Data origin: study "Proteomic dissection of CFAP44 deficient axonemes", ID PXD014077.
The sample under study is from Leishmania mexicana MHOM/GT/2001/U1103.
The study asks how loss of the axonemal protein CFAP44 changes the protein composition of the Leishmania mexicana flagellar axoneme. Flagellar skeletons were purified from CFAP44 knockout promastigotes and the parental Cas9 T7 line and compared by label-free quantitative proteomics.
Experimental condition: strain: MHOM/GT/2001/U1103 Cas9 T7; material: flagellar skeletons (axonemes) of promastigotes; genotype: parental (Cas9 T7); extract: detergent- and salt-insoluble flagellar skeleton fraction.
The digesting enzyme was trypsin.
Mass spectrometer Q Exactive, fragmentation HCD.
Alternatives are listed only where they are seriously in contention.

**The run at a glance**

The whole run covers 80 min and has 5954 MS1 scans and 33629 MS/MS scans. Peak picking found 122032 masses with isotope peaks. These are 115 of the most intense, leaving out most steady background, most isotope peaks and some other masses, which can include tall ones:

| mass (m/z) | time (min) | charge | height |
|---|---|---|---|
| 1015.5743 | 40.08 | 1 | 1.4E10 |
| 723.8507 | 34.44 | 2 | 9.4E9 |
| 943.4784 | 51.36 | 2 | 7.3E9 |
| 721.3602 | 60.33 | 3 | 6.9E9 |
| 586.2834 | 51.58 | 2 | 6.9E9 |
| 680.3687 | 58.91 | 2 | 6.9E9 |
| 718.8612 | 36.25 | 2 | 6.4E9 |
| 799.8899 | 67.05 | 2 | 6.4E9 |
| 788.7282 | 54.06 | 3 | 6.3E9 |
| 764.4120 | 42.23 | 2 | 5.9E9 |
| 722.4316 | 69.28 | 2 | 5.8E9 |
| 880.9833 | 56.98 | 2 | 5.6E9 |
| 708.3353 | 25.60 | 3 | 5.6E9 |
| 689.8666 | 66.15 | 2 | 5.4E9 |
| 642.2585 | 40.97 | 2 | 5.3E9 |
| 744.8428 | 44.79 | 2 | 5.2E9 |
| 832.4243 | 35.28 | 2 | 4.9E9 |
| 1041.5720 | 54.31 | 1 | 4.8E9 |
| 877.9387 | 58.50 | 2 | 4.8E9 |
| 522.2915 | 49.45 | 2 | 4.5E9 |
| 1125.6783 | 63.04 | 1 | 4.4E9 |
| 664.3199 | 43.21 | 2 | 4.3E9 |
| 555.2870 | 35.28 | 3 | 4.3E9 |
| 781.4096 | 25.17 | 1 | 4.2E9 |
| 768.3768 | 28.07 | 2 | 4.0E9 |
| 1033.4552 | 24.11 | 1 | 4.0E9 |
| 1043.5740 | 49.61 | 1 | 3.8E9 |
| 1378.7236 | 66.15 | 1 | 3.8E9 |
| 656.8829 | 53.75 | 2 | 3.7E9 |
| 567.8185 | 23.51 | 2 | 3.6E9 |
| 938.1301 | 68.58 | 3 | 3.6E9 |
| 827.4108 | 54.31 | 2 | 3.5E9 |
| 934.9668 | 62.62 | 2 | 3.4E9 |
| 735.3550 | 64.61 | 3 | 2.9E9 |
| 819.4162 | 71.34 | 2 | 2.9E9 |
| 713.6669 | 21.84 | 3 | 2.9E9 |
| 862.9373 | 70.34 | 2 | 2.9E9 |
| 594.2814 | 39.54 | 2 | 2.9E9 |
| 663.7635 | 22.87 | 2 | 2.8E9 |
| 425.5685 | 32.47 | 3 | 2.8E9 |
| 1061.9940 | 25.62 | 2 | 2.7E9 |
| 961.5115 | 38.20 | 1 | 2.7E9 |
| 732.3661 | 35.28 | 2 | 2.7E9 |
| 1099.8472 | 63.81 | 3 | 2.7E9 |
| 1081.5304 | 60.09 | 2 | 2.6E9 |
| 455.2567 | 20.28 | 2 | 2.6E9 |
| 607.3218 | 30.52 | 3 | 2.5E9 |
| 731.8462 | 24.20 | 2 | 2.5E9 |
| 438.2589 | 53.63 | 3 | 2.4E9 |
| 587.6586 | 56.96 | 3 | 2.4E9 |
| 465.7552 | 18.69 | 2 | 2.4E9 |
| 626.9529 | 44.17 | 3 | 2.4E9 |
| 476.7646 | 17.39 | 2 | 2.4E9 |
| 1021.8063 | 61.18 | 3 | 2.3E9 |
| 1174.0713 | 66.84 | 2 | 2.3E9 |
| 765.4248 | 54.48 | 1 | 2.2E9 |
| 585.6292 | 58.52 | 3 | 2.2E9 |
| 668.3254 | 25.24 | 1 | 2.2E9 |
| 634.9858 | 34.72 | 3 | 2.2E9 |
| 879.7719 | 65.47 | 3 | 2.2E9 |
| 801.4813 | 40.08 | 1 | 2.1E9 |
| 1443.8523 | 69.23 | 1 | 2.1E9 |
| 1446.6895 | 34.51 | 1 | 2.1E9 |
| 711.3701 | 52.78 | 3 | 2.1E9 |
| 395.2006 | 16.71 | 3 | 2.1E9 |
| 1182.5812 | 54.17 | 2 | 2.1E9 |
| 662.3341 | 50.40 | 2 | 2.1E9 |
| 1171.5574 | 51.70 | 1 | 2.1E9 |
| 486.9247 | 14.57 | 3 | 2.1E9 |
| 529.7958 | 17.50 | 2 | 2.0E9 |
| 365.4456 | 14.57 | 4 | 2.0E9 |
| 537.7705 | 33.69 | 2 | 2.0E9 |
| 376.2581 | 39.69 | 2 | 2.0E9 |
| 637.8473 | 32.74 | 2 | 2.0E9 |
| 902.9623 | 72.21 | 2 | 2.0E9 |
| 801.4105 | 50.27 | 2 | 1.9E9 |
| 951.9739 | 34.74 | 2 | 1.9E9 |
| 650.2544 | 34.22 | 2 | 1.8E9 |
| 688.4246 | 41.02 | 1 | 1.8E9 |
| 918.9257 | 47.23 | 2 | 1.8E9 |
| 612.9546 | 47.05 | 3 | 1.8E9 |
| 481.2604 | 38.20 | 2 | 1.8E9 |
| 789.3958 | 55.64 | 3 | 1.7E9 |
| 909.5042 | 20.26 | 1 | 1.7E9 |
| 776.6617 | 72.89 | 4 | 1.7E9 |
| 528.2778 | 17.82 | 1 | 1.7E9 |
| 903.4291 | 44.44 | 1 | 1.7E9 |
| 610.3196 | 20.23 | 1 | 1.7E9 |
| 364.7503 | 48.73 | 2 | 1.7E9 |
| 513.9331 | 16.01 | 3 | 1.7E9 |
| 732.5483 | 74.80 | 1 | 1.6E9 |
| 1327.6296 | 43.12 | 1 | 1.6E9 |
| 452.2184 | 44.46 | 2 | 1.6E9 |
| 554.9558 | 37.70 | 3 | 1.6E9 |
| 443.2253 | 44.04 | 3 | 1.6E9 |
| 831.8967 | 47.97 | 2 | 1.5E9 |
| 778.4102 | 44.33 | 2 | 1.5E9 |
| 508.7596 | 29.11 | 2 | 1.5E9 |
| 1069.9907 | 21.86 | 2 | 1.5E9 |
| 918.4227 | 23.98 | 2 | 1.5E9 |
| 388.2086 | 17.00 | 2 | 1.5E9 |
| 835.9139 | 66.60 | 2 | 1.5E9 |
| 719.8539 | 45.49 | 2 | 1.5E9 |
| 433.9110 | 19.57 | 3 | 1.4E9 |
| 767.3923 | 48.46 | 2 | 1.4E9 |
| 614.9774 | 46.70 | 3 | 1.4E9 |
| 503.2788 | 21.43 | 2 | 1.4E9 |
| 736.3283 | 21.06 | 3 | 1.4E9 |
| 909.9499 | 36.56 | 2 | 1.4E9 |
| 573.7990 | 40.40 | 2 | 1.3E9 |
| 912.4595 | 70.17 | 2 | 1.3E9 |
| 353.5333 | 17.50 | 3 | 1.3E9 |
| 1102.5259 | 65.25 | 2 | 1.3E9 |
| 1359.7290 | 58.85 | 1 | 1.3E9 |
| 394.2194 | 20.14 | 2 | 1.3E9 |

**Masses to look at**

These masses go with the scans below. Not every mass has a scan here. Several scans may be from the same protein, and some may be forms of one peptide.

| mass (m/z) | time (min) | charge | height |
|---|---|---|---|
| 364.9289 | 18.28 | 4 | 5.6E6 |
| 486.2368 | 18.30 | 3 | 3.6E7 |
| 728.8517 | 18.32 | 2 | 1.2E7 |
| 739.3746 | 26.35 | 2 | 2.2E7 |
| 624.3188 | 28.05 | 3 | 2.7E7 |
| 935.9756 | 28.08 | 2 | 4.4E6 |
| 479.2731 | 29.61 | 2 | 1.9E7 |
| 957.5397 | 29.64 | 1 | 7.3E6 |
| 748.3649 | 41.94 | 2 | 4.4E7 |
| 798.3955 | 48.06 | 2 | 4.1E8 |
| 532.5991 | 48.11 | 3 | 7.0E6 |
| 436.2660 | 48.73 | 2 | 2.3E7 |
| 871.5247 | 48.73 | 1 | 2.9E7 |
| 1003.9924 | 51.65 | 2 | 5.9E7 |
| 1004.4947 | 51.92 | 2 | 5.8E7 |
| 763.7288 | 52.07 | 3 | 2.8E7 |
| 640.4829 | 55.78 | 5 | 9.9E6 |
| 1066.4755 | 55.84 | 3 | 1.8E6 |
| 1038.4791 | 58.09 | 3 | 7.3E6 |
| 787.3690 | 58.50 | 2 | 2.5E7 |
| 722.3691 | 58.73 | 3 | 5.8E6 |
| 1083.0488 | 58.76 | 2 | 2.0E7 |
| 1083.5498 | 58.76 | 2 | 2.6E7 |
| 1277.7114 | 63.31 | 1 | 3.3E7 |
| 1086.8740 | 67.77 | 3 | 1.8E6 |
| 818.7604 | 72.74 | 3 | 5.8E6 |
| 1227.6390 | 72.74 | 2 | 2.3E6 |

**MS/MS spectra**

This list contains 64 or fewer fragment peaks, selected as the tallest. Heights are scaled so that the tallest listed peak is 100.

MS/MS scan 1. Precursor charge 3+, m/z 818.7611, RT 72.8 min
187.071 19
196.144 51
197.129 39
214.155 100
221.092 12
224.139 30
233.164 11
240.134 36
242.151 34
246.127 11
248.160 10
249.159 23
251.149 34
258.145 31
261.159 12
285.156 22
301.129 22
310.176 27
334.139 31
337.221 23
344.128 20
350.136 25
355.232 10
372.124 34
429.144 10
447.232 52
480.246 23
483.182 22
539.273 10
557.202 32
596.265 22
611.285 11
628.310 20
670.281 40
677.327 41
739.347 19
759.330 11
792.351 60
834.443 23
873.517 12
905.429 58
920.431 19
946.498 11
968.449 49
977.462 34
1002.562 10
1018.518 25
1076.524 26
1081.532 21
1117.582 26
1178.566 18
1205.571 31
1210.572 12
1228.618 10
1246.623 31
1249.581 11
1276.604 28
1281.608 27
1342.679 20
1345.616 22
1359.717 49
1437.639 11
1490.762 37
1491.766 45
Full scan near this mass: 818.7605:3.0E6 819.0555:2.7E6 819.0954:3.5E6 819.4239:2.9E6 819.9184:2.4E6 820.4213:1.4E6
ID: QILYGEFLMLEDELRELNTK, 0.90
Fragment annotation: 248.160 = y2 | 873.517 = y7 | 1002.562 = y8 | 1117.582 = y9 | 1246.623 = y10 | 1359.717 = y11 | 1490.762 = y12 | 242.151 = b2 | 355.232 = b3 | 1228.618 = y10-H2O | 1342.679 = y11-NH3 | 224.139 = b2-H2O | 337.221 = b3-H2O | 946.498 = b8-H2O | 214.155 = a2 | 334.139 = GEF internal | 350.136 = YGE internal | 1491.766 = y12 M+1
Apparently also in the isolation window: GLSVAELTQQMFDAK, charge 2, m/z 819.41; its peaks: 258.145 = b3 | 480.246 = y4 | 611.285 = y5 | 739.347 = y6 | 968.449 = y8 | 1081.532 = y9

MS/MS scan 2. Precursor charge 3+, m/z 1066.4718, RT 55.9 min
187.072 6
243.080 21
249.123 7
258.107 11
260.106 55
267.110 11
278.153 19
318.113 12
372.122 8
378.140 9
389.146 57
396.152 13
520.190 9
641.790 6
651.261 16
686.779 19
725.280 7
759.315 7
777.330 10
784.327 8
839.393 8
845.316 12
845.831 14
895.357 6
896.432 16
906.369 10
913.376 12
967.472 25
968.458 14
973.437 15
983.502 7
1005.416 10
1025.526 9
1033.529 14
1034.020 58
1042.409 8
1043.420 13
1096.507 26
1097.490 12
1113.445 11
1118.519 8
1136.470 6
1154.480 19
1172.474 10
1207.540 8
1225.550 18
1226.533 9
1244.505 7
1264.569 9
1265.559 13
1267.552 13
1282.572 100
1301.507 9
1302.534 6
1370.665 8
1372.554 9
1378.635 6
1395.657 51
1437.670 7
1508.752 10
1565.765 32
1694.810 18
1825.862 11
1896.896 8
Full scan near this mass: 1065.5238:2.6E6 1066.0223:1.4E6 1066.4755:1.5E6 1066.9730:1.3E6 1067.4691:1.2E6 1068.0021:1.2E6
ID: MQEMKEEHEEAMEGLLGEEAGRFEEMK, 0.99
Fragment annotation: 278.153 = y2 | 896.432 = y7 | 967.472 = y8 | 1096.507 = y9 | 1225.550 = y10 | 1282.572 = y11 | 641.790 = y11 2+ | 1395.657 = y12 | 1508.752 = y13 | 1565.765 = y14 | 1694.810 = y15 | 1825.862 = y16 | 1896.896 = y17 | 260.106 = b2 | 389.146 = b3 | 520.190 = b4 | 777.330 = b6 | 906.369 = b7 | 1043.420 = b8 | 1172.474 = b9 | 1301.507 = b10 | 651.261 = b10 2+ | 1372.554 = b11 | 686.779 = b11 2+ | 1207.540 = y10-H2O | 1264.569 = y11-H2O | 1265.559 = y11-NH3 | 1378.635 = y12-NH3 | 243.080 = b2-NH3 | 372.122 = b3-NH3 | 759.315 = b6-H2O | 1154.480 = b9-H2O | 187.072 = EG internal | 258.107 = QE internal | 267.110 = EH internal | 318.113 = MEG internal | 378.140 = EEH-H2O internal | 396.152 = EEH internal

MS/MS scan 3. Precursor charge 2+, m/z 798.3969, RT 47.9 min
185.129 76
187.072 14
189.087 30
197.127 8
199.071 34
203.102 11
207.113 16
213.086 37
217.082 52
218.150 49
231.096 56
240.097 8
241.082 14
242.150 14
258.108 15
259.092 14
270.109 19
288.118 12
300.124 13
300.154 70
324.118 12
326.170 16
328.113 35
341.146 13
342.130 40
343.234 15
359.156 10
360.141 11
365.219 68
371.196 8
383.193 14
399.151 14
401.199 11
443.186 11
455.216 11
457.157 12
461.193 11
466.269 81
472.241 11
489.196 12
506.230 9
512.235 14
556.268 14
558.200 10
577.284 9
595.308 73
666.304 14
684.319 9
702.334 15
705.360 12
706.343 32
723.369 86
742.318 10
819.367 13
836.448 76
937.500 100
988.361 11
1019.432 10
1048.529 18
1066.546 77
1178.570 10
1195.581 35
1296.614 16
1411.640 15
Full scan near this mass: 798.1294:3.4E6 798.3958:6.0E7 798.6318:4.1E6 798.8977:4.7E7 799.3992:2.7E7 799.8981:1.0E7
ID: LADTEETLQETFAK, 0.99
Fragment annotation: 218.150 = y2 | 365.219 = y3 | 466.269 = y4 | 595.308 = y5 | 723.369 = y6 | 836.448 = y7 | 937.500 = y8 | 1066.546 = y9 | 1195.581 = y10 | 1296.614 = y11 | 1411.640 = y12 | 706.343 = y12 2+ | 185.129 = b2 | 300.154 = b3 | 401.199 = b4 | 705.360 = y6-H2O | 1048.529 = y9-H2O | 1178.570 = y10-NH3 | 383.193 = b4-H2O | 512.235 = b5-H2O | 742.318 = b7-H2O | 187.072 = AD internal | 189.087 = DT-CO internal | 199.071 = DT-H2O internal | 203.102 = TE-CO internal | 213.086 = TE-H2O internal | 217.082 = DT internal | 231.096 = TE internal | 240.097 = QE-H2O internal | 241.082 = EE-H2O internal | 242.150 = LQ internal | 258.108 = QE internal | 259.092 = EE internal | 270.109 = ADT-H2O internal | 288.118 = ADT internal | 341.146 = QET-H2O internal | 342.130 = TEE-H2O internal | 359.156 = QET internal | 360.141 = TEE internal | 472.241 = ETLQ internal

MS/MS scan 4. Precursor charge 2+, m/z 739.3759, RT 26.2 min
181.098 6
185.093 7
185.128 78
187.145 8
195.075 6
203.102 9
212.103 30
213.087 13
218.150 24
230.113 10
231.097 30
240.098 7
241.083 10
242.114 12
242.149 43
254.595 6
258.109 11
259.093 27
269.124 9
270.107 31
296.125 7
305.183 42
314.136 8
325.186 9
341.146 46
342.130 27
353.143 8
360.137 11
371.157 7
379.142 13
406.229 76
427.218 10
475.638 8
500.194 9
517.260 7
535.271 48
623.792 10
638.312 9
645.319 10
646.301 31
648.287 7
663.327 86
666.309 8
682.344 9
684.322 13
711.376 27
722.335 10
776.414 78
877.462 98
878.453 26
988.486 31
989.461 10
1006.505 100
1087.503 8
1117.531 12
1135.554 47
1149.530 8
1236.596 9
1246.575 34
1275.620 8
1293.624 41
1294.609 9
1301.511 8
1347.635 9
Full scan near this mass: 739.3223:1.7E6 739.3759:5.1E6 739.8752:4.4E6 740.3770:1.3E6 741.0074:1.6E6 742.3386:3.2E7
ID: ETLQETLQETSAK, 0.98
Fragment annotation: 218.150 = y2 | 305.183 = y3 | 406.229 = y4 | 535.271 = y5 | 663.327 = y6 | 776.414 = y7 | 877.462 = y8 | 1006.505 = y9 | 231.097 = b2 | 517.260 = y5-H2O | 645.319 = y6-H2O | 646.301 = y6-NH3 | 988.486 = y9-H2O | 1117.531 = y10-NH3 | 213.087 = b2-H2O | 684.322 = b6-H2O | 203.102 = a2 | 230.113 = QE-CO internal | 240.098 = QE-H2O internal | 242.149 = LQ internal | 258.109 = QE internal

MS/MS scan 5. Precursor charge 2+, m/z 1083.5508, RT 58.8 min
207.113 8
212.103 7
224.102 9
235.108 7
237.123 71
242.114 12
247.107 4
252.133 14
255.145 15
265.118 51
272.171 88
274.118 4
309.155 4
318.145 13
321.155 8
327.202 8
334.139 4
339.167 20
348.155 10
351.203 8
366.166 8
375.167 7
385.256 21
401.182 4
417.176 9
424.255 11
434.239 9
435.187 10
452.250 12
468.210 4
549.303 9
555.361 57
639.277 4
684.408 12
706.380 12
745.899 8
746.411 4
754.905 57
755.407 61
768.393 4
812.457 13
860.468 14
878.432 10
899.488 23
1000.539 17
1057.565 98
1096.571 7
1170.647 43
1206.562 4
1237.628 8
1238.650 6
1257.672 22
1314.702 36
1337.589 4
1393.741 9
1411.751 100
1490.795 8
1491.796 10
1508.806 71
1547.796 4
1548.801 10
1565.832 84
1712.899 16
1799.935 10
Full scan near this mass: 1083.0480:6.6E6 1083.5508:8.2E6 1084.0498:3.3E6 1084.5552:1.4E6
ID: TYTSFGPPGSIGTSQEGLIPR picked at isotope +1, 0.99
Fragment annotation: 272.171 = y2 | 385.256 = y3 | 555.361 = y5 | 684.408 = y6 | 812.457 = y7 | 899.488 = y8 | 1000.539 = y9 | 1057.565 = y10 | 1170.647 = y11 | 1257.672 = y12 | 1314.702 = y13 | 1411.751 = y14 | 706.380 = y14 2+ | 1508.806 = y15 | 754.905 = y15 2+ | 1565.832 = y16 | 1712.899 = y17 | 1799.935 = y18 | 265.118 = b2 | 366.166 = b3 | 255.145 = y2-NH3 | 1393.741 = y14-H2O | 1490.795 = y15-H2O | 745.899 = y15-H2O 2+ | 1548.801 = y16-NH3 | 247.107 = b2-H2O | 348.155 = b3-H2O | 435.187 = b4-H2O | 639.277 = b6-H2O | 237.123 = a2 | 207.113 = SF-CO internal | 224.102 = PGS-H2O internal | 235.108 = SF internal | 242.114 = PGS internal | 252.133 = GPP internal | 309.155 = GPPG internal | 339.167 = PPGS internal | 452.250 = PPGSI internal | 755.407 = y15 2+ M+1 | 1491.796 = y15-H2O M+1

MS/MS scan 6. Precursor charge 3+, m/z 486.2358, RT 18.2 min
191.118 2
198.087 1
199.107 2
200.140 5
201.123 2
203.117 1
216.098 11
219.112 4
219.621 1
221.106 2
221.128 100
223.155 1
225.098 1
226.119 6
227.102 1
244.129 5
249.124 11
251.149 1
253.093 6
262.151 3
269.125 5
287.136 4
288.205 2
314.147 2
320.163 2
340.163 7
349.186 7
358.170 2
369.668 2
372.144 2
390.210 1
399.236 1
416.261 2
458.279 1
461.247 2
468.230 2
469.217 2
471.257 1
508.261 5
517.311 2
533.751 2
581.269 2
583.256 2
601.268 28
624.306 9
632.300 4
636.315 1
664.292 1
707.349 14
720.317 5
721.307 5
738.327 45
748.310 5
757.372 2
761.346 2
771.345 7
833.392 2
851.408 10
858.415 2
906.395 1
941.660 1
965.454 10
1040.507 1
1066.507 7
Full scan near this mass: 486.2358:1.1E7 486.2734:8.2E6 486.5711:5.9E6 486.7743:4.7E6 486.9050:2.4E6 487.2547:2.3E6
ID: TFAATNIHDHSSR, 0.99
Fragment annotation: 262.151 = y2 | 349.186 = y3 | 601.268 = y5 | 738.327 = y6 | 369.668 = y6 2+ | 851.408 = y7 | 965.454 = y8 | 1066.507 = y9 | 533.751 = y9 2+ | 249.124 = b2 | 320.163 = b3 | 468.230 = y4-H2O | 469.217 = y4-NH3 | 583.256 = y5-H2O | 720.317 = y6-H2O | 721.307 = y6-NH3 | 833.392 = y7-H2O | 221.128 = a2 | 191.118 = FA-CO internal | 198.087 = TN-H2O internal | 216.098 = TN internal | 219.112 = FA internal | 223.155 = IH-CO internal | 225.098 = HS internal | 226.119 = AAT-H2O internal | 244.129 = AAT internal | 251.149 = IH internal | 253.093 = HD internal | 269.125 = ATN-H2O internal | 287.136 = ATN internal | 358.170 = AATN internal

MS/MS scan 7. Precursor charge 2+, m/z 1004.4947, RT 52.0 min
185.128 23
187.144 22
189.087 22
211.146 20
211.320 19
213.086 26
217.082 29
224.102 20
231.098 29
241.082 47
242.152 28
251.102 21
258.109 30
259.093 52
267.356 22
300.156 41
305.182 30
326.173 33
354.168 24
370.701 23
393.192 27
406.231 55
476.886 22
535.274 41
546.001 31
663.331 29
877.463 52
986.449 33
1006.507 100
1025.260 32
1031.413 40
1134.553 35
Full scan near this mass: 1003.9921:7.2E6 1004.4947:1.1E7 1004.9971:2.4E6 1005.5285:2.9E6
ID: LADTEETLQETLQETSAK picked at isotope +1, 0.99
Fragment annotation: 305.182 = y3 | 406.231 = y4 | 535.274 = y5 | 663.331 = y6 | 877.463 = y8 | 1006.507 = y9 | 185.128 = b2 | 300.156 = b3

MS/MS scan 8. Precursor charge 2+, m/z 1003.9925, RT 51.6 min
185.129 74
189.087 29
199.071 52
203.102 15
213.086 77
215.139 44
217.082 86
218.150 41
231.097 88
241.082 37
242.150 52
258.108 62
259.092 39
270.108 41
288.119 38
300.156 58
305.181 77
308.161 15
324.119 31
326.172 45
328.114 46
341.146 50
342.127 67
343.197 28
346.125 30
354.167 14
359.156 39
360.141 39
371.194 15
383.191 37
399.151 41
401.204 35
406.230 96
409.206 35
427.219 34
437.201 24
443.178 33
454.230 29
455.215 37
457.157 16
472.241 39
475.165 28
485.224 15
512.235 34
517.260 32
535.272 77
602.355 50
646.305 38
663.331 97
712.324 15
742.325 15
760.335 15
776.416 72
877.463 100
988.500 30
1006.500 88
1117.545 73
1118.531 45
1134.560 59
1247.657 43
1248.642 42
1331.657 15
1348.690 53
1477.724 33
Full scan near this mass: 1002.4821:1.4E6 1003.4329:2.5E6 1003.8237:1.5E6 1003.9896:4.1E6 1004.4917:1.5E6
Relative to scan 4, this peptide measures about 529.23 Da heavier. Recurring here: that scan's y2, y3, y4, y5, y6, y7, y8 and y9. Moved by the same mass: that scan's b2 to 760.335 (b7 here).
ID: LADTEETLQETLQETSAK, 0.99
Fragment annotation: 218.150 = y2 | 305.181 = y3 | 406.230 = y4 | 535.272 = y5 | 663.331 = y6 | 776.416 = y7 | 877.463 = y8 | 1006.500 = y9 | 1134.560 = y10 | 1247.657 = y11 | 1348.690 = y12 | 185.129 = b2 | 300.156 = b3 | 401.204 = b4 | 760.335 = b7 | 517.260 = y5-H2O | 646.305 = y6-NH3 | 988.500 = y9-H2O | 1117.545 = y10-NH3 | 1331.657 = y12-NH3 | 383.191 = b4-H2O | 512.235 = b5-H2O | 742.325 = b7-H2O | 189.087 = TS internal | 199.071 = DT-H2O internal | 203.102 = TE-CO internal | 213.086 = TE-H2O internal | 215.139 = TL internal | 217.082 = DT internal | 231.097 = TE internal | 241.082 = EE-H2O internal | 242.150 = LQ internal | 258.108 = QE internal | 259.092 = EE internal | 270.108 = ADT-H2O internal | 288.119 = ADT internal | 328.114 = DTE-H2O internal | 341.146 = QET-H2O internal | 342.127 = TEE-H2O internal | 343.197 = TLQ internal | 346.125 = DTE internal | 359.156 = QET internal | 360.141 = TEE internal | 371.194 = LQE internal | 472.241 = ETLQ internal | 475.165 = DTEE internal

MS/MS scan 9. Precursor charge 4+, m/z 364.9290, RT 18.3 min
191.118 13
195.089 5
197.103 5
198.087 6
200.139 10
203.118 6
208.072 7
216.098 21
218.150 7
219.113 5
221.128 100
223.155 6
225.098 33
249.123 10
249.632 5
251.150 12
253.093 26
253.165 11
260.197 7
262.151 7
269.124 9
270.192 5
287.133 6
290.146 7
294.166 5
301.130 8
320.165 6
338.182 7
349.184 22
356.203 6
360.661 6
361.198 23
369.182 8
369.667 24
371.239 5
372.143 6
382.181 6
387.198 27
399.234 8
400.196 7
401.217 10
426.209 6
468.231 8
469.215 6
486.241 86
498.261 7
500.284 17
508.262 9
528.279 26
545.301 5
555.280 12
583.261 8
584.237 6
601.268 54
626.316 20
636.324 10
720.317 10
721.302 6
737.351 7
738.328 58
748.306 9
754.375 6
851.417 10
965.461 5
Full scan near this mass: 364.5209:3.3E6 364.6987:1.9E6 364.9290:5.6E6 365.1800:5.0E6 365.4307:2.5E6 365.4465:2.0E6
The same neutral mass as scan 6, in a different charge state and at about the same time. The peaks in common include scan 6's b2, y2, y3, y5, y6, y6 2+, y7 and y8.
ID: TFAATNIHDHSSR, 0.99
Fragment annotation: 262.151 = y2 | 349.184 = y3 | 486.241 = y4 | 601.268 = y5 | 738.328 = y6 | 369.667 = y6 2+ | 851.417 = y7 | 426.209 = y7 2+ | 965.461 = y8 | 249.123 = b2 | 468.231 = y4-H2O | 469.215 = y4-NH3 | 583.261 = y5-H2O | 584.237 = y5-NH3 | 720.317 = y6-H2O | 721.302 = y6-NH3 | 360.661 = y6-H2O 2+ | 221.128 = a2 | 191.118 = FA-CO internal | 197.103 = HS-CO internal | 198.087 = TN-H2O internal | 216.098 = TN internal | 219.113 = FA internal | 223.155 = IH-CO internal | 225.098 = HS internal | 251.150 = IH internal | 253.093 = HD internal | 269.124 = ATN-H2O internal | 287.133 = ATN internal

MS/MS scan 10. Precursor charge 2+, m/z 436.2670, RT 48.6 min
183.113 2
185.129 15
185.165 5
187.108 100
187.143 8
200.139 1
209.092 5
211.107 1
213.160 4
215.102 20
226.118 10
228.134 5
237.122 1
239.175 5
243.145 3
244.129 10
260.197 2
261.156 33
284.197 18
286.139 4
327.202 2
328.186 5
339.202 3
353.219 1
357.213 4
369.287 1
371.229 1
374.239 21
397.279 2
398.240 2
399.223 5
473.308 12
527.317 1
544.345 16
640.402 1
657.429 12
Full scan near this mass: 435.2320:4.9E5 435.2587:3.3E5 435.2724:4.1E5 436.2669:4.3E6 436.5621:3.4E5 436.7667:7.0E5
ID: DVLAVLNK, 0.99
Fragment annotation: 261.156 = y2 | 374.239 = y3 | 473.308 = y4 | 544.345 = y5 | 657.429 = y6 | 215.102 = b2 | 328.186 = b3 | 399.223 = b4 | 243.145 = y2-H2O | 244.129 = y2-NH3 | 357.213 = y3-NH3 | 527.317 = y5-NH3 | 640.402 = y6-NH3 | 187.108 = a2 | 371.229 = a4 | 185.129 = LA internal | 185.165 = VL-CO internal | 200.139 = LN-CO internal | 213.160 = VL internal | 228.134 = LN internal | 284.197 = VLA internal | 327.202 = VLN internal | 397.279 = LAVL internal | 398.240 = AVLN internal

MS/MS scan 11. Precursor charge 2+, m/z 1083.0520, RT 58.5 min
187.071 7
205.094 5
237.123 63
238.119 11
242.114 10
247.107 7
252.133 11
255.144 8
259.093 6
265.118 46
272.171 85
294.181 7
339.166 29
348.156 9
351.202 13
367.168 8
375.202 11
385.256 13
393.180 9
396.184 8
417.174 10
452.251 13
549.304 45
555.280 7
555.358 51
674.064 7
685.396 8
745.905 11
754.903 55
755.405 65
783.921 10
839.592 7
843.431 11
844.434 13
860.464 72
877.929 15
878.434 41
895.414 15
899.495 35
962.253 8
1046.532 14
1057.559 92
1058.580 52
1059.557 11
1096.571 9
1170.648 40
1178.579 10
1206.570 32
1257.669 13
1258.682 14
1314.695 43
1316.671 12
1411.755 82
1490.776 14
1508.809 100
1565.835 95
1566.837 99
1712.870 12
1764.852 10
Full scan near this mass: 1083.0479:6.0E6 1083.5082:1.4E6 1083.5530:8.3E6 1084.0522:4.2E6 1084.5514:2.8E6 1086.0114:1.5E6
ID: TYTSFGPPGSIGTSQEGLIPR, 0.99
Fragment annotation: 272.171 = y2 | 385.256 = y3 | 555.358 = y5 | 899.495 = y8 | 1057.559 = y10 | 1170.648 = y11 | 1257.669 = y12 | 1314.695 = y13 | 1411.755 = y14 | 1508.809 = y15 | 754.903 = y15 2+ | 1565.835 = y16 | 1712.870 = y17 | 265.118 = b2 | 255.144 = y2-NH3 | 1490.776 = y15-H2O | 745.905 = y15-H2O 2+ | 247.107 = b2-H2O | 348.156 = b3-H2O | 237.123 = a2 | 187.071 = EG internal | 242.114 = PGS internal | 252.133 = GPP internal | 339.166 = PPGS internal | 452.251 = PPGSI internal | 755.405 = y15 2+ M+1 | 1258.682 = y12 M+1 | 1566.837 = y16 M+1

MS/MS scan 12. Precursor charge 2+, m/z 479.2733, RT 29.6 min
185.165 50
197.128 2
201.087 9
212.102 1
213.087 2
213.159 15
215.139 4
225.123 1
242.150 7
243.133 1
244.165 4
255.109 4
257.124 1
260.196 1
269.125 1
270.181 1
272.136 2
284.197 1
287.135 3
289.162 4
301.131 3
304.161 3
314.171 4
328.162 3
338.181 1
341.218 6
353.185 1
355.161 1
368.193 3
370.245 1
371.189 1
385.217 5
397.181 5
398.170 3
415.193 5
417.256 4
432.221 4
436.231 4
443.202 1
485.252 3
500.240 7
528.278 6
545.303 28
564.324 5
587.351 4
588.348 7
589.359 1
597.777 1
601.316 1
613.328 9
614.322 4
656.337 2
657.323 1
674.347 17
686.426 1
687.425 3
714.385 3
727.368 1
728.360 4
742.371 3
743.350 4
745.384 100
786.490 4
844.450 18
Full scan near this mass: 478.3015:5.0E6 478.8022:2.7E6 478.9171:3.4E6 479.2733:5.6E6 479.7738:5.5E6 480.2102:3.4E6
ID: LVAELQER, 0.99
Fragment annotation: 304.161 = y2 | 432.221 = y3 | 545.303 = y4 | 674.347 = y5 | 745.384 = y6 | 844.450 = y7 | 213.159 = b2 | 284.197 = b3 | 287.135 = y2-NH3 | 415.193 = y3-NH3 | 528.278 = y4-NH3 | 656.337 = y5-H2O | 657.323 = y5-NH3 | 727.368 = y6-H2O | 728.360 = y6-NH3 | 185.165 = a2 | 201.087 = AE internal | 215.139 = EL-CO internal | 225.123 = EL-H2O internal | 242.150 = LQ internal | 243.133 = EL internal | 314.171 = AEL internal
Apparently also in the isolation window: LDRLDEEFNRK, charge 3, m/z 478.92; its peaks: 385.217 = b3 | 417.256 = y3 | 564.324 = y4 | 613.328 = b5 | 742.371 = b6

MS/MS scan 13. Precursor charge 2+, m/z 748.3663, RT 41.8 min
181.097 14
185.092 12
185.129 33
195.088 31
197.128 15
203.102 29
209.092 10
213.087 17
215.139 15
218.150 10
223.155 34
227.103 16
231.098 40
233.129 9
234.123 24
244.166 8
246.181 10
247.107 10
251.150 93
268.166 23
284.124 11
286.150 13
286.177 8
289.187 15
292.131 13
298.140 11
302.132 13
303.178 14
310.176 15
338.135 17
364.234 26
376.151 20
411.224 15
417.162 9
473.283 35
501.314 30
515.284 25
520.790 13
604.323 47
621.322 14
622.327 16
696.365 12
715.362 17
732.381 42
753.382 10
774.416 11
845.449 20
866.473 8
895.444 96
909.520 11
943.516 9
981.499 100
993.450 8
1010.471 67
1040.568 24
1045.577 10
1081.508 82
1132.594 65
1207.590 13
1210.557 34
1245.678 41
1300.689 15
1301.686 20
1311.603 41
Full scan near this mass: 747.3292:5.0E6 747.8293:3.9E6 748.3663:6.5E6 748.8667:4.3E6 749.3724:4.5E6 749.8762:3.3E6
ID: ALTEADYQMGLQR, 0.99
Fragment annotation: 303.178 = y2 | 473.283 = y4 | 604.323 = y5 | 732.381 = y6 | 895.444 = y7 | 1010.471 = y8 | 1081.508 = y9 | 1210.557 = y10 | 1311.603 = y11 | 185.129 = b2 | 286.177 = b3 | 286.150 = y2-NH3 | 715.362 = y6-NH3 | 993.450 = y8-NH3 | 268.166 = b3-H2O | 284.124 = TEA-H2O internal | 302.132 = TEA internal | 417.162 = TEAD internal
Apparently also in the isolation window: LHISSLASADVVQR, charge 2, m/z 748.42; its peaks: 251.150 = b2 | 364.234 = b3 | 501.314 = y4 | 845.449 = y8 | 1132.594 = y11 | 1245.678 = y12

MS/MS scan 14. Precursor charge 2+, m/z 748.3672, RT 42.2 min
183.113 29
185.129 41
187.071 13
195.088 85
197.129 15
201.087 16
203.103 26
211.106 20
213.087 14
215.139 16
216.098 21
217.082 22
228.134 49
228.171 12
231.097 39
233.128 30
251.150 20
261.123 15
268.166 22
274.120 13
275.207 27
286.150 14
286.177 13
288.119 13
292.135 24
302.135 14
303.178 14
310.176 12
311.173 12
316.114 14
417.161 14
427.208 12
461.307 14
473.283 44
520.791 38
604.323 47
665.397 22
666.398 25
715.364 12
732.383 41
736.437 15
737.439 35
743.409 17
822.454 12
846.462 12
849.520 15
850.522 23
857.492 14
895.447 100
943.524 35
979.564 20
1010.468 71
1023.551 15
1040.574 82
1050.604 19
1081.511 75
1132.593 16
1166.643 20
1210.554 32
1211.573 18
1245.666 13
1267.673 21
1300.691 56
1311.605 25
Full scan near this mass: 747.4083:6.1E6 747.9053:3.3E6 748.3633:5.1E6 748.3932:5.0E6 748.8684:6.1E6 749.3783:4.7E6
Same precursor as scan 13 and at about the same time. Shared peaks include scan 13's y4, y5, y6, y7, y8, y9, y10 and y11.
ID: ALTEADYQMGLQR, 0.99
Fragment annotation: 303.178 = y2 | 473.283 = y4 | 604.323 = y5 | 732.383 = y6 | 895.447 = y7 | 1010.468 = y8 | 1081.511 = y9 | 1210.554 = y10 | 1311.605 = y11 | 185.129 = b2 | 286.177 = b3 | 286.150 = y2-NH3 | 268.166 = b3-H2O | 302.135 = TEA internal | 316.114 = EAD internal | 417.161 = TEAD internal
Apparently also in the isolation window: LNTDAELAGFSVKK, charge 2, m/z 746.90; its peaks: 228.134 = b2 | 275.207 = y2 | 461.307 = y4 | 665.397 = y6 | 736.437 = y7 | 849.520 = y8

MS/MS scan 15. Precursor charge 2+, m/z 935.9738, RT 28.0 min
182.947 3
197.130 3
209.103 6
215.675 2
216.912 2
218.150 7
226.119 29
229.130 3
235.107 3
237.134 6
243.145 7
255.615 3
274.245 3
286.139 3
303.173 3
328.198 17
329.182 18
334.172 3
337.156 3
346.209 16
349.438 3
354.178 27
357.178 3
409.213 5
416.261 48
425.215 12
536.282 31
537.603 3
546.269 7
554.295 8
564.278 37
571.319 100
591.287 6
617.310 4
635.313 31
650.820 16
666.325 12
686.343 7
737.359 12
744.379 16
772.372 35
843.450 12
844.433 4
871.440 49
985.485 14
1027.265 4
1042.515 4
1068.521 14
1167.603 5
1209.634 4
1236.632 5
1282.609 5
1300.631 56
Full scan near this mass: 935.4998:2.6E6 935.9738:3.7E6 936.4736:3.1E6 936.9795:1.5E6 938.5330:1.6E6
ID: [Gln->pyro-Glu]-QITTHAHVNTVDPQQAK, 0.99
Fragment annotation: 218.150 = y2 | 346.209 = y3 | 571.319 = y5 | 686.343 = y6 | 1236.632 = y11 | 564.278 = b5 | 635.313 = b6 | 772.372 = b7 | 871.440 = b8 | 985.485 = b9 | 1300.631 = b12 | 650.820 = b12 2+ | 328.198 = y3-H2O | 329.182 = y3-NH3 | 554.295 = y5-NH3 | 409.213 = b4-H2O | 546.269 = b5-H2O | 617.310 = b6-H2O | 1068.521 = b10-H2O | 1282.609 = b12-H2O | 197.130 = a2 | 536.282 = a5 | 744.379 = a7 | 843.450 = a8 | 209.103 = HA internal | 226.119 = PQ internal | 237.134 = HV internal | 354.178 = PQQ internal | 425.215 = PQQA internal

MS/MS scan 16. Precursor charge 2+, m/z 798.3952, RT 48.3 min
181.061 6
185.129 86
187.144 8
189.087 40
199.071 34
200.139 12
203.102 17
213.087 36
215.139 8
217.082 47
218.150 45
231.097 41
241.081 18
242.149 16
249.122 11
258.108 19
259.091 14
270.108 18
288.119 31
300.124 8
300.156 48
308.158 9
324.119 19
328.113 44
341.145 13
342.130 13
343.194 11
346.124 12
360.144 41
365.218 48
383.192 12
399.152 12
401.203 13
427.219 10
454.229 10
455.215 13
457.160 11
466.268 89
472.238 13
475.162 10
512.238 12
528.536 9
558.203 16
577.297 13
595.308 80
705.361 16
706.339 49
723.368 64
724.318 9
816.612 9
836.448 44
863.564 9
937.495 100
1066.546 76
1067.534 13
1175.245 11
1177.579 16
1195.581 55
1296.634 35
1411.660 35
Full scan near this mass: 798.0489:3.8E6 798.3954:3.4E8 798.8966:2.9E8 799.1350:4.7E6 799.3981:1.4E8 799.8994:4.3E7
The same precursor as scan 3 and at about the same time. Shared peaks include scan 3's y6, y7, y8, y9, y10, y11, y12 and y12 2+.
ID: LADTEETLQETFAK, 0.99
Fragment annotation: 218.150 = y2 | 365.218 = y3 | 466.268 = y4 | 595.308 = y5 | 723.368 = y6 | 836.448 = y7 | 937.495 = y8 | 1066.546 = y9 | 1195.581 = y10 | 1296.634 = y11 | 1411.660 = y12 | 706.339 = y12 2+ | 185.129 = b2 | 300.156 = b3 | 401.203 = b4 | 200.139 = y2-H2O | 577.297 = y5-H2O | 705.361 = y6-H2O | 1177.579 = y10-H2O | 383.192 = b4-H2O | 512.238 = b5-H2O | 187.144 = TL-CO internal | 189.087 = DT-CO internal | 199.071 = DT-H2O internal | 203.102 = TE-CO internal | 213.087 = TE-H2O internal | 215.139 = TL internal | 217.082 = DT internal | 231.097 = TE internal | 241.081 = EE-H2O internal | 242.149 = LQ internal | 249.122 = TF internal | 258.108 = QE internal | 259.091 = EE internal | 270.108 = ADT-H2O internal | 288.119 = ADT internal | 328.113 = DTE-H2O internal | 342.130 = TEE-H2O internal | 346.124 = DTE internal | 360.144 = TEE internal | 472.238 = ETLQ internal

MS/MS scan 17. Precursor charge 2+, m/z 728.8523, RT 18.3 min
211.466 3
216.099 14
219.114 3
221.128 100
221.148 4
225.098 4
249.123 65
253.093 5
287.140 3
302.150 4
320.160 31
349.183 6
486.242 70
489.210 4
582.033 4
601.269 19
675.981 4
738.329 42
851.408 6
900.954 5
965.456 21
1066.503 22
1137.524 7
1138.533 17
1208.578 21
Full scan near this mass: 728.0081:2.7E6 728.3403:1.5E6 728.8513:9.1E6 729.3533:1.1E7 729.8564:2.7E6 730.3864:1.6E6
The same neutral mass as scan 9, at another charge and at about the same time. The peaks in common include scan 9's b2, y3, y4, y5, y6, y7 and y8.
ID: TFAATNIHDHSSR, 0.99
Fragment annotation: 349.183 = y3 | 486.242 = y4 | 601.269 = y5 | 738.329 = y6 | 851.408 = y7 | 965.456 = y8 | 1066.503 = y9 | 1208.578 = y11 | 249.123 = b2 | 320.160 = b3 | 302.150 = b3-H2O | 221.128 = a2 | 216.099 = TN internal | 219.114 = FA internal | 225.098 = HS internal | 253.093 = HD internal

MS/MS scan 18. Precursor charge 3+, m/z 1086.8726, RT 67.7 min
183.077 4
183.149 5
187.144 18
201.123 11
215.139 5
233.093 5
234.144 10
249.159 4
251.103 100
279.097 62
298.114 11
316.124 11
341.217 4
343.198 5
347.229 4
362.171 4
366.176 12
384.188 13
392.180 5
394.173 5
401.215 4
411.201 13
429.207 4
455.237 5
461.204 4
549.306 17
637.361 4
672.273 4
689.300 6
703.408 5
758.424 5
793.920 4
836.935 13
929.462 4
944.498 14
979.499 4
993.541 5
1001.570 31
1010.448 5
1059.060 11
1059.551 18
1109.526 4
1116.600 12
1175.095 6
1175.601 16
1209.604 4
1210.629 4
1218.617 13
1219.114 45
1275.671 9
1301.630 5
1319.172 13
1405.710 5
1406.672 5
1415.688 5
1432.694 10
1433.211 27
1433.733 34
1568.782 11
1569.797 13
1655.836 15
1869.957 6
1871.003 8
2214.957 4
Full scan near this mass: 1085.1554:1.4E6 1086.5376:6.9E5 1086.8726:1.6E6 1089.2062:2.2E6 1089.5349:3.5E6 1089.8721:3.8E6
ID: DYIGGNSISTMMVTISPSERDANLSVQTLR picked at isotope +3, 0.60; else DYIGGN[Deamidated]SISTMMVTISPSERDANLSVQTLR picked at isotope +2, 0.25
Fragment annotation under the best match: 703.408 = y6 | 1001.570 = y9 | 1116.600 = y10 | 836.935 = y15 2+ | 993.541 = y18 2+ | 1059.060 = y19 2+ | 1175.095 = y21 2+ | 1218.617 = y22 2+ | 279.097 = b2 | 392.180 = b3 | 343.198 = y6-H2O 2+ | 1568.782 = y14-NH3 | 1655.836 = y15-NH3 | 1869.957 = y17-NH3 | 1209.604 = y22-H2O 2+ | 251.103 = a2 | 187.144 = TI-CO internal | 201.123 = SI internal | 215.139 = TI internal | 316.124 = GGNS internal | 1175.601 = y21 2+ M+1 | 1219.114 = y22 2+ M+1 | 1569.797 = y14-NH3 M+1

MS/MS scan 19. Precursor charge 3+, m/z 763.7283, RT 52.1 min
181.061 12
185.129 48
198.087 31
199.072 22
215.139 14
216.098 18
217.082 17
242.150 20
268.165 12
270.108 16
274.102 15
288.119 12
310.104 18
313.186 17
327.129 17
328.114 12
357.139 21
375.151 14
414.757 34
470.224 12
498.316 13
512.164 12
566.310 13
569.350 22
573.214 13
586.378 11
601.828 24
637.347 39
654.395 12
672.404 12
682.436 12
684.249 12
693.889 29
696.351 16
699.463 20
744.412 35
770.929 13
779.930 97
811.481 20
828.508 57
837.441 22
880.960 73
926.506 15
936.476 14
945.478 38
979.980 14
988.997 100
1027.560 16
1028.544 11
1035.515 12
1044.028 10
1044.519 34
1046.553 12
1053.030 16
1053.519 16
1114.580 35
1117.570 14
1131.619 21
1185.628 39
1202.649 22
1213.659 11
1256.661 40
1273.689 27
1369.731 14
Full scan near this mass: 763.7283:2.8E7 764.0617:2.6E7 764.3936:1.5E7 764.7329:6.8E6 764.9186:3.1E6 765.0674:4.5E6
ID: ALQSESDATLAASTDEIAALRR, 0.99
Fragment annotation: 586.378 = y5 | 699.463 = y6 | 828.508 = y7 | 414.757 = y7 2+ | 1131.619 = y10 | 566.310 = y10 2+ | 1202.649 = y11 | 601.828 = y11 2+ | 1273.689 = y12 | 637.347 = y12 2+ | 693.889 = y13 2+ | 744.412 = y14 2+ | 779.930 = y15 2+ | 837.441 = y16 2+ | 880.960 = y17 2+ | 945.478 = y18 2+ | 988.997 = y19 2+ | 1053.030 = y20 2+ | 185.129 = b2 | 313.186 = b3 | 498.316 = y4-NH3 | 569.350 = y5-NH3 | 682.436 = y6-NH3 | 811.481 = y7-NH3 | 926.506 = y8-NH3 | 1027.560 = y9-NH3 | 1114.580 = y10-NH3 | 1185.628 = y11-NH3 | 1256.661 = y12-NH3 | 770.929 = y15-H2O 2+ | 936.476 = y18-H2O 2+ | 1044.028 = y20-H2O 2+ | 1044.519 = y20-NH3 2+ | 198.087 = QS-H2O internal | 199.072 = SE-H2O internal | 215.139 = TL internal | 216.098 = QS internal | 217.082 = SE internal | 242.150 = LQ internal | 270.108 = DAT-H2O internal | 274.102 = SDA internal | 288.119 = DAT internal | 375.151 = SDAT internal

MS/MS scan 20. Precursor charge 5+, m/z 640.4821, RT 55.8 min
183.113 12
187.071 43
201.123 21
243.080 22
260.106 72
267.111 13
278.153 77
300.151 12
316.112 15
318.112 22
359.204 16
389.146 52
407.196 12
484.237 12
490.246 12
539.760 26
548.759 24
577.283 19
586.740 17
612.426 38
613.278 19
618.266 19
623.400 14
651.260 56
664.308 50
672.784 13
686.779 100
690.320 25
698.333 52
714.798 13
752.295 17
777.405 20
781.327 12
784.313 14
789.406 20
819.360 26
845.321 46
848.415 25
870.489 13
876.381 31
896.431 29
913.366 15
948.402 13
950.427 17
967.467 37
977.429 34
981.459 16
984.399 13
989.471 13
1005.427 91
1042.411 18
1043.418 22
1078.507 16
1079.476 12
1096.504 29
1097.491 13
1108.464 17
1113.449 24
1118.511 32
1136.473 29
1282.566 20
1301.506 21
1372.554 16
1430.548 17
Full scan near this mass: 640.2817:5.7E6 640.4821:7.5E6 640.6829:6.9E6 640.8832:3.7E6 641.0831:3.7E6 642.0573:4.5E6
ID: MQEMKEEHEEAMEGLLGEEAGRFEEMK picked at isotope +1, 0.99
Fragment annotation: 278.153 = y2 | 407.196 = y3 | 896.431 = y7 | 967.467 = y8 | 484.237 = y8 2+ | 1096.504 = y9 | 548.759 = y9 2+ | 613.278 = y10 2+ | 1282.566 = y11 | 698.333 = y12 2+ | 260.106 = b2 | 389.146 = b3 | 1043.418 = b8 | 586.740 = b9 2+ | 1301.506 = b10 | 651.260 = b10 2+ | 1372.554 = b11 | 686.779 = b11 2+ | 752.295 = b12 2+ | 845.321 = b14 2+ | 1078.507 = y9-H2O | 1079.476 = y9-NH3 | 539.760 = y9-H2O 2+ | 243.080 = b2-NH3 | 187.071 = EG internal | 267.111 = EH internal | 316.112 = GEE internal | 318.112 = MEG internal

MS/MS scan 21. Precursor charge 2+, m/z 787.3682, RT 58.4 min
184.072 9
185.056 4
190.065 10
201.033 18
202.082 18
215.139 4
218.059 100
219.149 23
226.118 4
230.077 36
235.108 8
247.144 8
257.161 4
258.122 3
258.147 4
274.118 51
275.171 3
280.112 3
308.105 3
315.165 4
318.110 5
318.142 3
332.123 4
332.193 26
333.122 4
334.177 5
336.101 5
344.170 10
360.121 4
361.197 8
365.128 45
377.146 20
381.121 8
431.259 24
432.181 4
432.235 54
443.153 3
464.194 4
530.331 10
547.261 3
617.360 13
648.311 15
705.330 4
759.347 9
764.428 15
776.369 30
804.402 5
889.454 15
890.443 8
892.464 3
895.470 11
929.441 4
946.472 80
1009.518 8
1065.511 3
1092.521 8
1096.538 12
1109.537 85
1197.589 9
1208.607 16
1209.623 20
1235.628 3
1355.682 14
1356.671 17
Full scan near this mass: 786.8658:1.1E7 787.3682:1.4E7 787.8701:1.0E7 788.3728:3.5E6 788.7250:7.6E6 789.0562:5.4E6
ID: NDFTSNMFSVVGQK, 0.99
Fragment annotation: 275.171 = y2 | 332.193 = y3 | 431.259 = y4 | 530.331 = y5 | 617.360 = y6 | 764.428 = y7 | 895.470 = y8 | 1009.518 = y9 | 1096.538 = y10 | 1197.589 = y11 | 230.077 = b2 | 377.146 = b3 | 257.161 = y2-H2O | 258.147 = y2-NH3 | 315.165 = y3-NH3 | 360.121 = b3-NH3 | 202.082 = a2 | 333.122 = SNM internal | 334.177 = FSV internal
Apparently also in the isolation window: GC[Carbamidomethyl]FVYGIQTDAWR, charge 2, m/z 786.87; its peaks: 218.059 = b2 | 361.197 = y2 | 365.128 = b3 | 432.235 = y3 | 464.194 = b4 | 547.261 = y4 | 648.311 = y5 | 776.369 = y6 | 889.454 = y7 | 946.472 = y8 | 1109.537 = y9 | 1208.607 = y10

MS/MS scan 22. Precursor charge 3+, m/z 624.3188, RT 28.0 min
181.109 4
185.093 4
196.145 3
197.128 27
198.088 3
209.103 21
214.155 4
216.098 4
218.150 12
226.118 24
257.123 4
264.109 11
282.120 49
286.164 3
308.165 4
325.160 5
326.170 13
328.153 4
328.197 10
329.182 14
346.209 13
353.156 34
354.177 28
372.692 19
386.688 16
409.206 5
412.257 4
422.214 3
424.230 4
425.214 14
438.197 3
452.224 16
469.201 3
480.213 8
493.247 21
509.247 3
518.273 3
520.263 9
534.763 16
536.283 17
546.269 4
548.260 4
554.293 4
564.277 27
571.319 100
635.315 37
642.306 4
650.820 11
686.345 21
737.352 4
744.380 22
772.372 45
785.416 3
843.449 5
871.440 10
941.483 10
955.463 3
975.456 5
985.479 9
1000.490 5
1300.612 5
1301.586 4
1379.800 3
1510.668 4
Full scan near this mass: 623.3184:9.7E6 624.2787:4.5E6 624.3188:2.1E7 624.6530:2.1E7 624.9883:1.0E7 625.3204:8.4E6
The same neutral mass as scan 15, at another charge and at about the same time. The peaks in common include scan 15's b7, b8, b9, b12 2+, y2, y3, y5 and y6.
ID: [Gln->pyro-Glu]-QITTHAHVNTVDPQQAK, 0.99
Fragment annotation: 218.150 = y2 | 346.209 = y3 | 571.319 = y5 | 286.164 = y5 2+ | 686.345 = y6 | 785.416 = y7 | 326.170 = b3 | 564.277 = b5 | 635.315 = b6 | 772.372 = b7 | 386.688 = b7 2+ | 871.440 = b8 | 985.479 = b9 | 493.247 = b9 2+ | 650.820 = b12 2+ | 328.197 = y3-H2O | 329.182 = y3-NH3 | 554.293 = y5-NH3 | 409.206 = b4-H2O | 546.269 = b5-H2O | 534.763 = b10-H2O 2+ | 642.306 = b12-NH3 2+ | 197.128 = a2 | 536.283 = a5 | 744.380 = a7 | 843.449 = a8 | 181.109 = HA-CO internal | 198.088 = NT-H2O internal | 209.103 = HA internal | 216.098 = NT internal | 226.118 = PQ internal | 257.123 = QQ internal | 354.177 = PQQ internal | 422.214 = AHVN internal | 425.214 = PQQA internal | 452.224 = HVNT internal | 469.201 = DPQQ internal

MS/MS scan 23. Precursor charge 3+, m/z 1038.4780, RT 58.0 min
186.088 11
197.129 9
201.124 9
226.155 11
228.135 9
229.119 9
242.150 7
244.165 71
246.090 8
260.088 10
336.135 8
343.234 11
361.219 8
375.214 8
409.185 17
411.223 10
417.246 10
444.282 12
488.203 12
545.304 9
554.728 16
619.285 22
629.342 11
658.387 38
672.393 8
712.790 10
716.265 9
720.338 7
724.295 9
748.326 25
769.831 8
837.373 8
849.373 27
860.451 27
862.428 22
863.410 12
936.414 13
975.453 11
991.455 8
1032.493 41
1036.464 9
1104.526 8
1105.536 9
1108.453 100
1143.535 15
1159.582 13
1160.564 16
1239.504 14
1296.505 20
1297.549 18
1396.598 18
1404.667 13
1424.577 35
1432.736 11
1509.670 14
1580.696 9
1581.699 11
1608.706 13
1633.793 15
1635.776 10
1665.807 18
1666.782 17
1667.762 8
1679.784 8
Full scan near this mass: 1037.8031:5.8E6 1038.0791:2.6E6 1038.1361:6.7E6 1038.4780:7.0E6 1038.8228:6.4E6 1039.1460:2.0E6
ID: AFREDETSGDMGQLAVNMDDSAVEVTVPK picked at isotope +2, 0.95
Fragment annotation: 244.165 = y2 | 343.234 = y3 | 444.282 = y4 | 672.393 = y6 | 1159.582 = y11 | 1404.667 = y13 | 375.214 = b3 | 619.285 = b5 | 748.326 = b6 | 849.373 = b7 | 936.414 = b8 | 1108.453 = b10 | 554.728 = b10 2+ | 1239.504 = b11 | 1296.505 = b12 | 1424.577 = b13 | 712.790 = b13 2+ | 1608.706 = b15 | 226.155 = y2-H2O | 1580.696 = a15 | 186.088 = GQ internal | 197.129 = VP internal | 201.124 = VT internal | 229.119 = VE internal | 242.150 = QL internal | 246.090 = NM internal | 260.088 = SGD internal | 1581.699 = a15 M+1

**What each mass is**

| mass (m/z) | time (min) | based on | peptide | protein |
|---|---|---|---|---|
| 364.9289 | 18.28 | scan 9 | TFAATNIHDHSSR | Kinesin (E9AQV9) |
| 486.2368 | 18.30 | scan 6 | TFAATNIHDHSSR | Kinesin (E9AQV9) |
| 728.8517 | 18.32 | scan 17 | TFAATNIHDHSSR | Kinesin (E9AQV9) |
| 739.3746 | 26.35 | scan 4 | ETLQETLQETSAK | a variant or close relative of Kinesin (E9AQV9) |
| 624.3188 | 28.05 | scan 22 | [Gln->pyro-Glu]-QITTHAHVNTVDPQQAK | Kinesin (E9AQV9) |
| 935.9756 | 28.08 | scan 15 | [Gln->pyro-Glu]-QITTHAHVNTVDPQQAK | Kinesin (E9AQV9) |
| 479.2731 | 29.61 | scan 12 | LVAELQER | Kinesin (E9AQV9) |
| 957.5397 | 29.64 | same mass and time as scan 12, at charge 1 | LVAELQER | Kinesin (E9AQV9) |
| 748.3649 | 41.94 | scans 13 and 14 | ALTEADYQMGLQR | Kinesin (E9AQV9) |
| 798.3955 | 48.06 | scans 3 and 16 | LADTEETLQETFAK | a variant or close relative of Kinesin (E9AQV9) |
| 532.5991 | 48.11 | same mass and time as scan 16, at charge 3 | LADTEETLQETFAK | a variant or close relative of Kinesin (E9AQV9) |
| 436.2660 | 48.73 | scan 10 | DVLAVLNK | Kinesin (E9AQV9) |
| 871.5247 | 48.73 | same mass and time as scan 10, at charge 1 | DVLAVLNK | Kinesin (E9AQV9) |
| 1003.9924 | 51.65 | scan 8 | LADTEETLQETLQETSAK | a variant or close relative of Kinesin (E9AQV9) |
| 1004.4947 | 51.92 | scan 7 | LADTEETLQETLQETSAK picked at isotope +1 | a variant or close relative of Kinesin (E9AQV9) |
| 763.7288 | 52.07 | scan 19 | ALQSESDATLAASTDEIAALRR | Kinesin (E9AQV9) |
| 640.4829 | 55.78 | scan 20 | MQEMKEEHEEAMEGLLGEEAGRFEEMK picked at isotope +1 | Kinesin (E9AQV9) |
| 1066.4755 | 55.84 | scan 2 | MQEMKEEHEEAMEGLLGEEAGRFEEMK | Kinesin (E9AQV9) |
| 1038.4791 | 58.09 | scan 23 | AFREDETSGDMGQLAVNMDDSAVEVTVPK picked at isotope +2 | Kinesin (E9AQV9) |
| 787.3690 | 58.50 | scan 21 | NDFTSNMFSVVGQK | Kinesin (E9AQV9) |
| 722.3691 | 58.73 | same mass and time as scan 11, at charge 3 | TYTSFGPPGSIGTSQEGLIPR | Kinesin (E9AQV9) |
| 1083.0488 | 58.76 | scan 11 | TYTSFGPPGSIGTSQEGLIPR | Kinesin (E9AQV9) |
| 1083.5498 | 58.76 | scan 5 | TYTSFGPPGSIGTSQEGLIPR picked at isotope +1 | Kinesin (E9AQV9) |
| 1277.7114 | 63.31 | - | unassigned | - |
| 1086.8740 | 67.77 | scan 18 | DYIGGNSISTMMVTISPSERDANLSVQTLR picked at isotope +3 (uncertain) | Kinesin (E9AQV9) |
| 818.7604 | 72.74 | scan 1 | QILYGEFLMLEDELRELNTK | Kinesin (E9AQV9) |
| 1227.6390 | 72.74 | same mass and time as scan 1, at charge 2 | QILYGEFLMLEDELRELNTK | Kinesin (E9AQV9) |

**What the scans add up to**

- Scans 1, 2, 3, 4, 5, 6, 7, 8, 9, 10, 11, 12, 13, 14, 15, 16, 17, 18, 19, 20, 21, 22 and 23: 15 peptides of Kinesin (LMXM_16_1460, E9AQV9) or of its close relatives.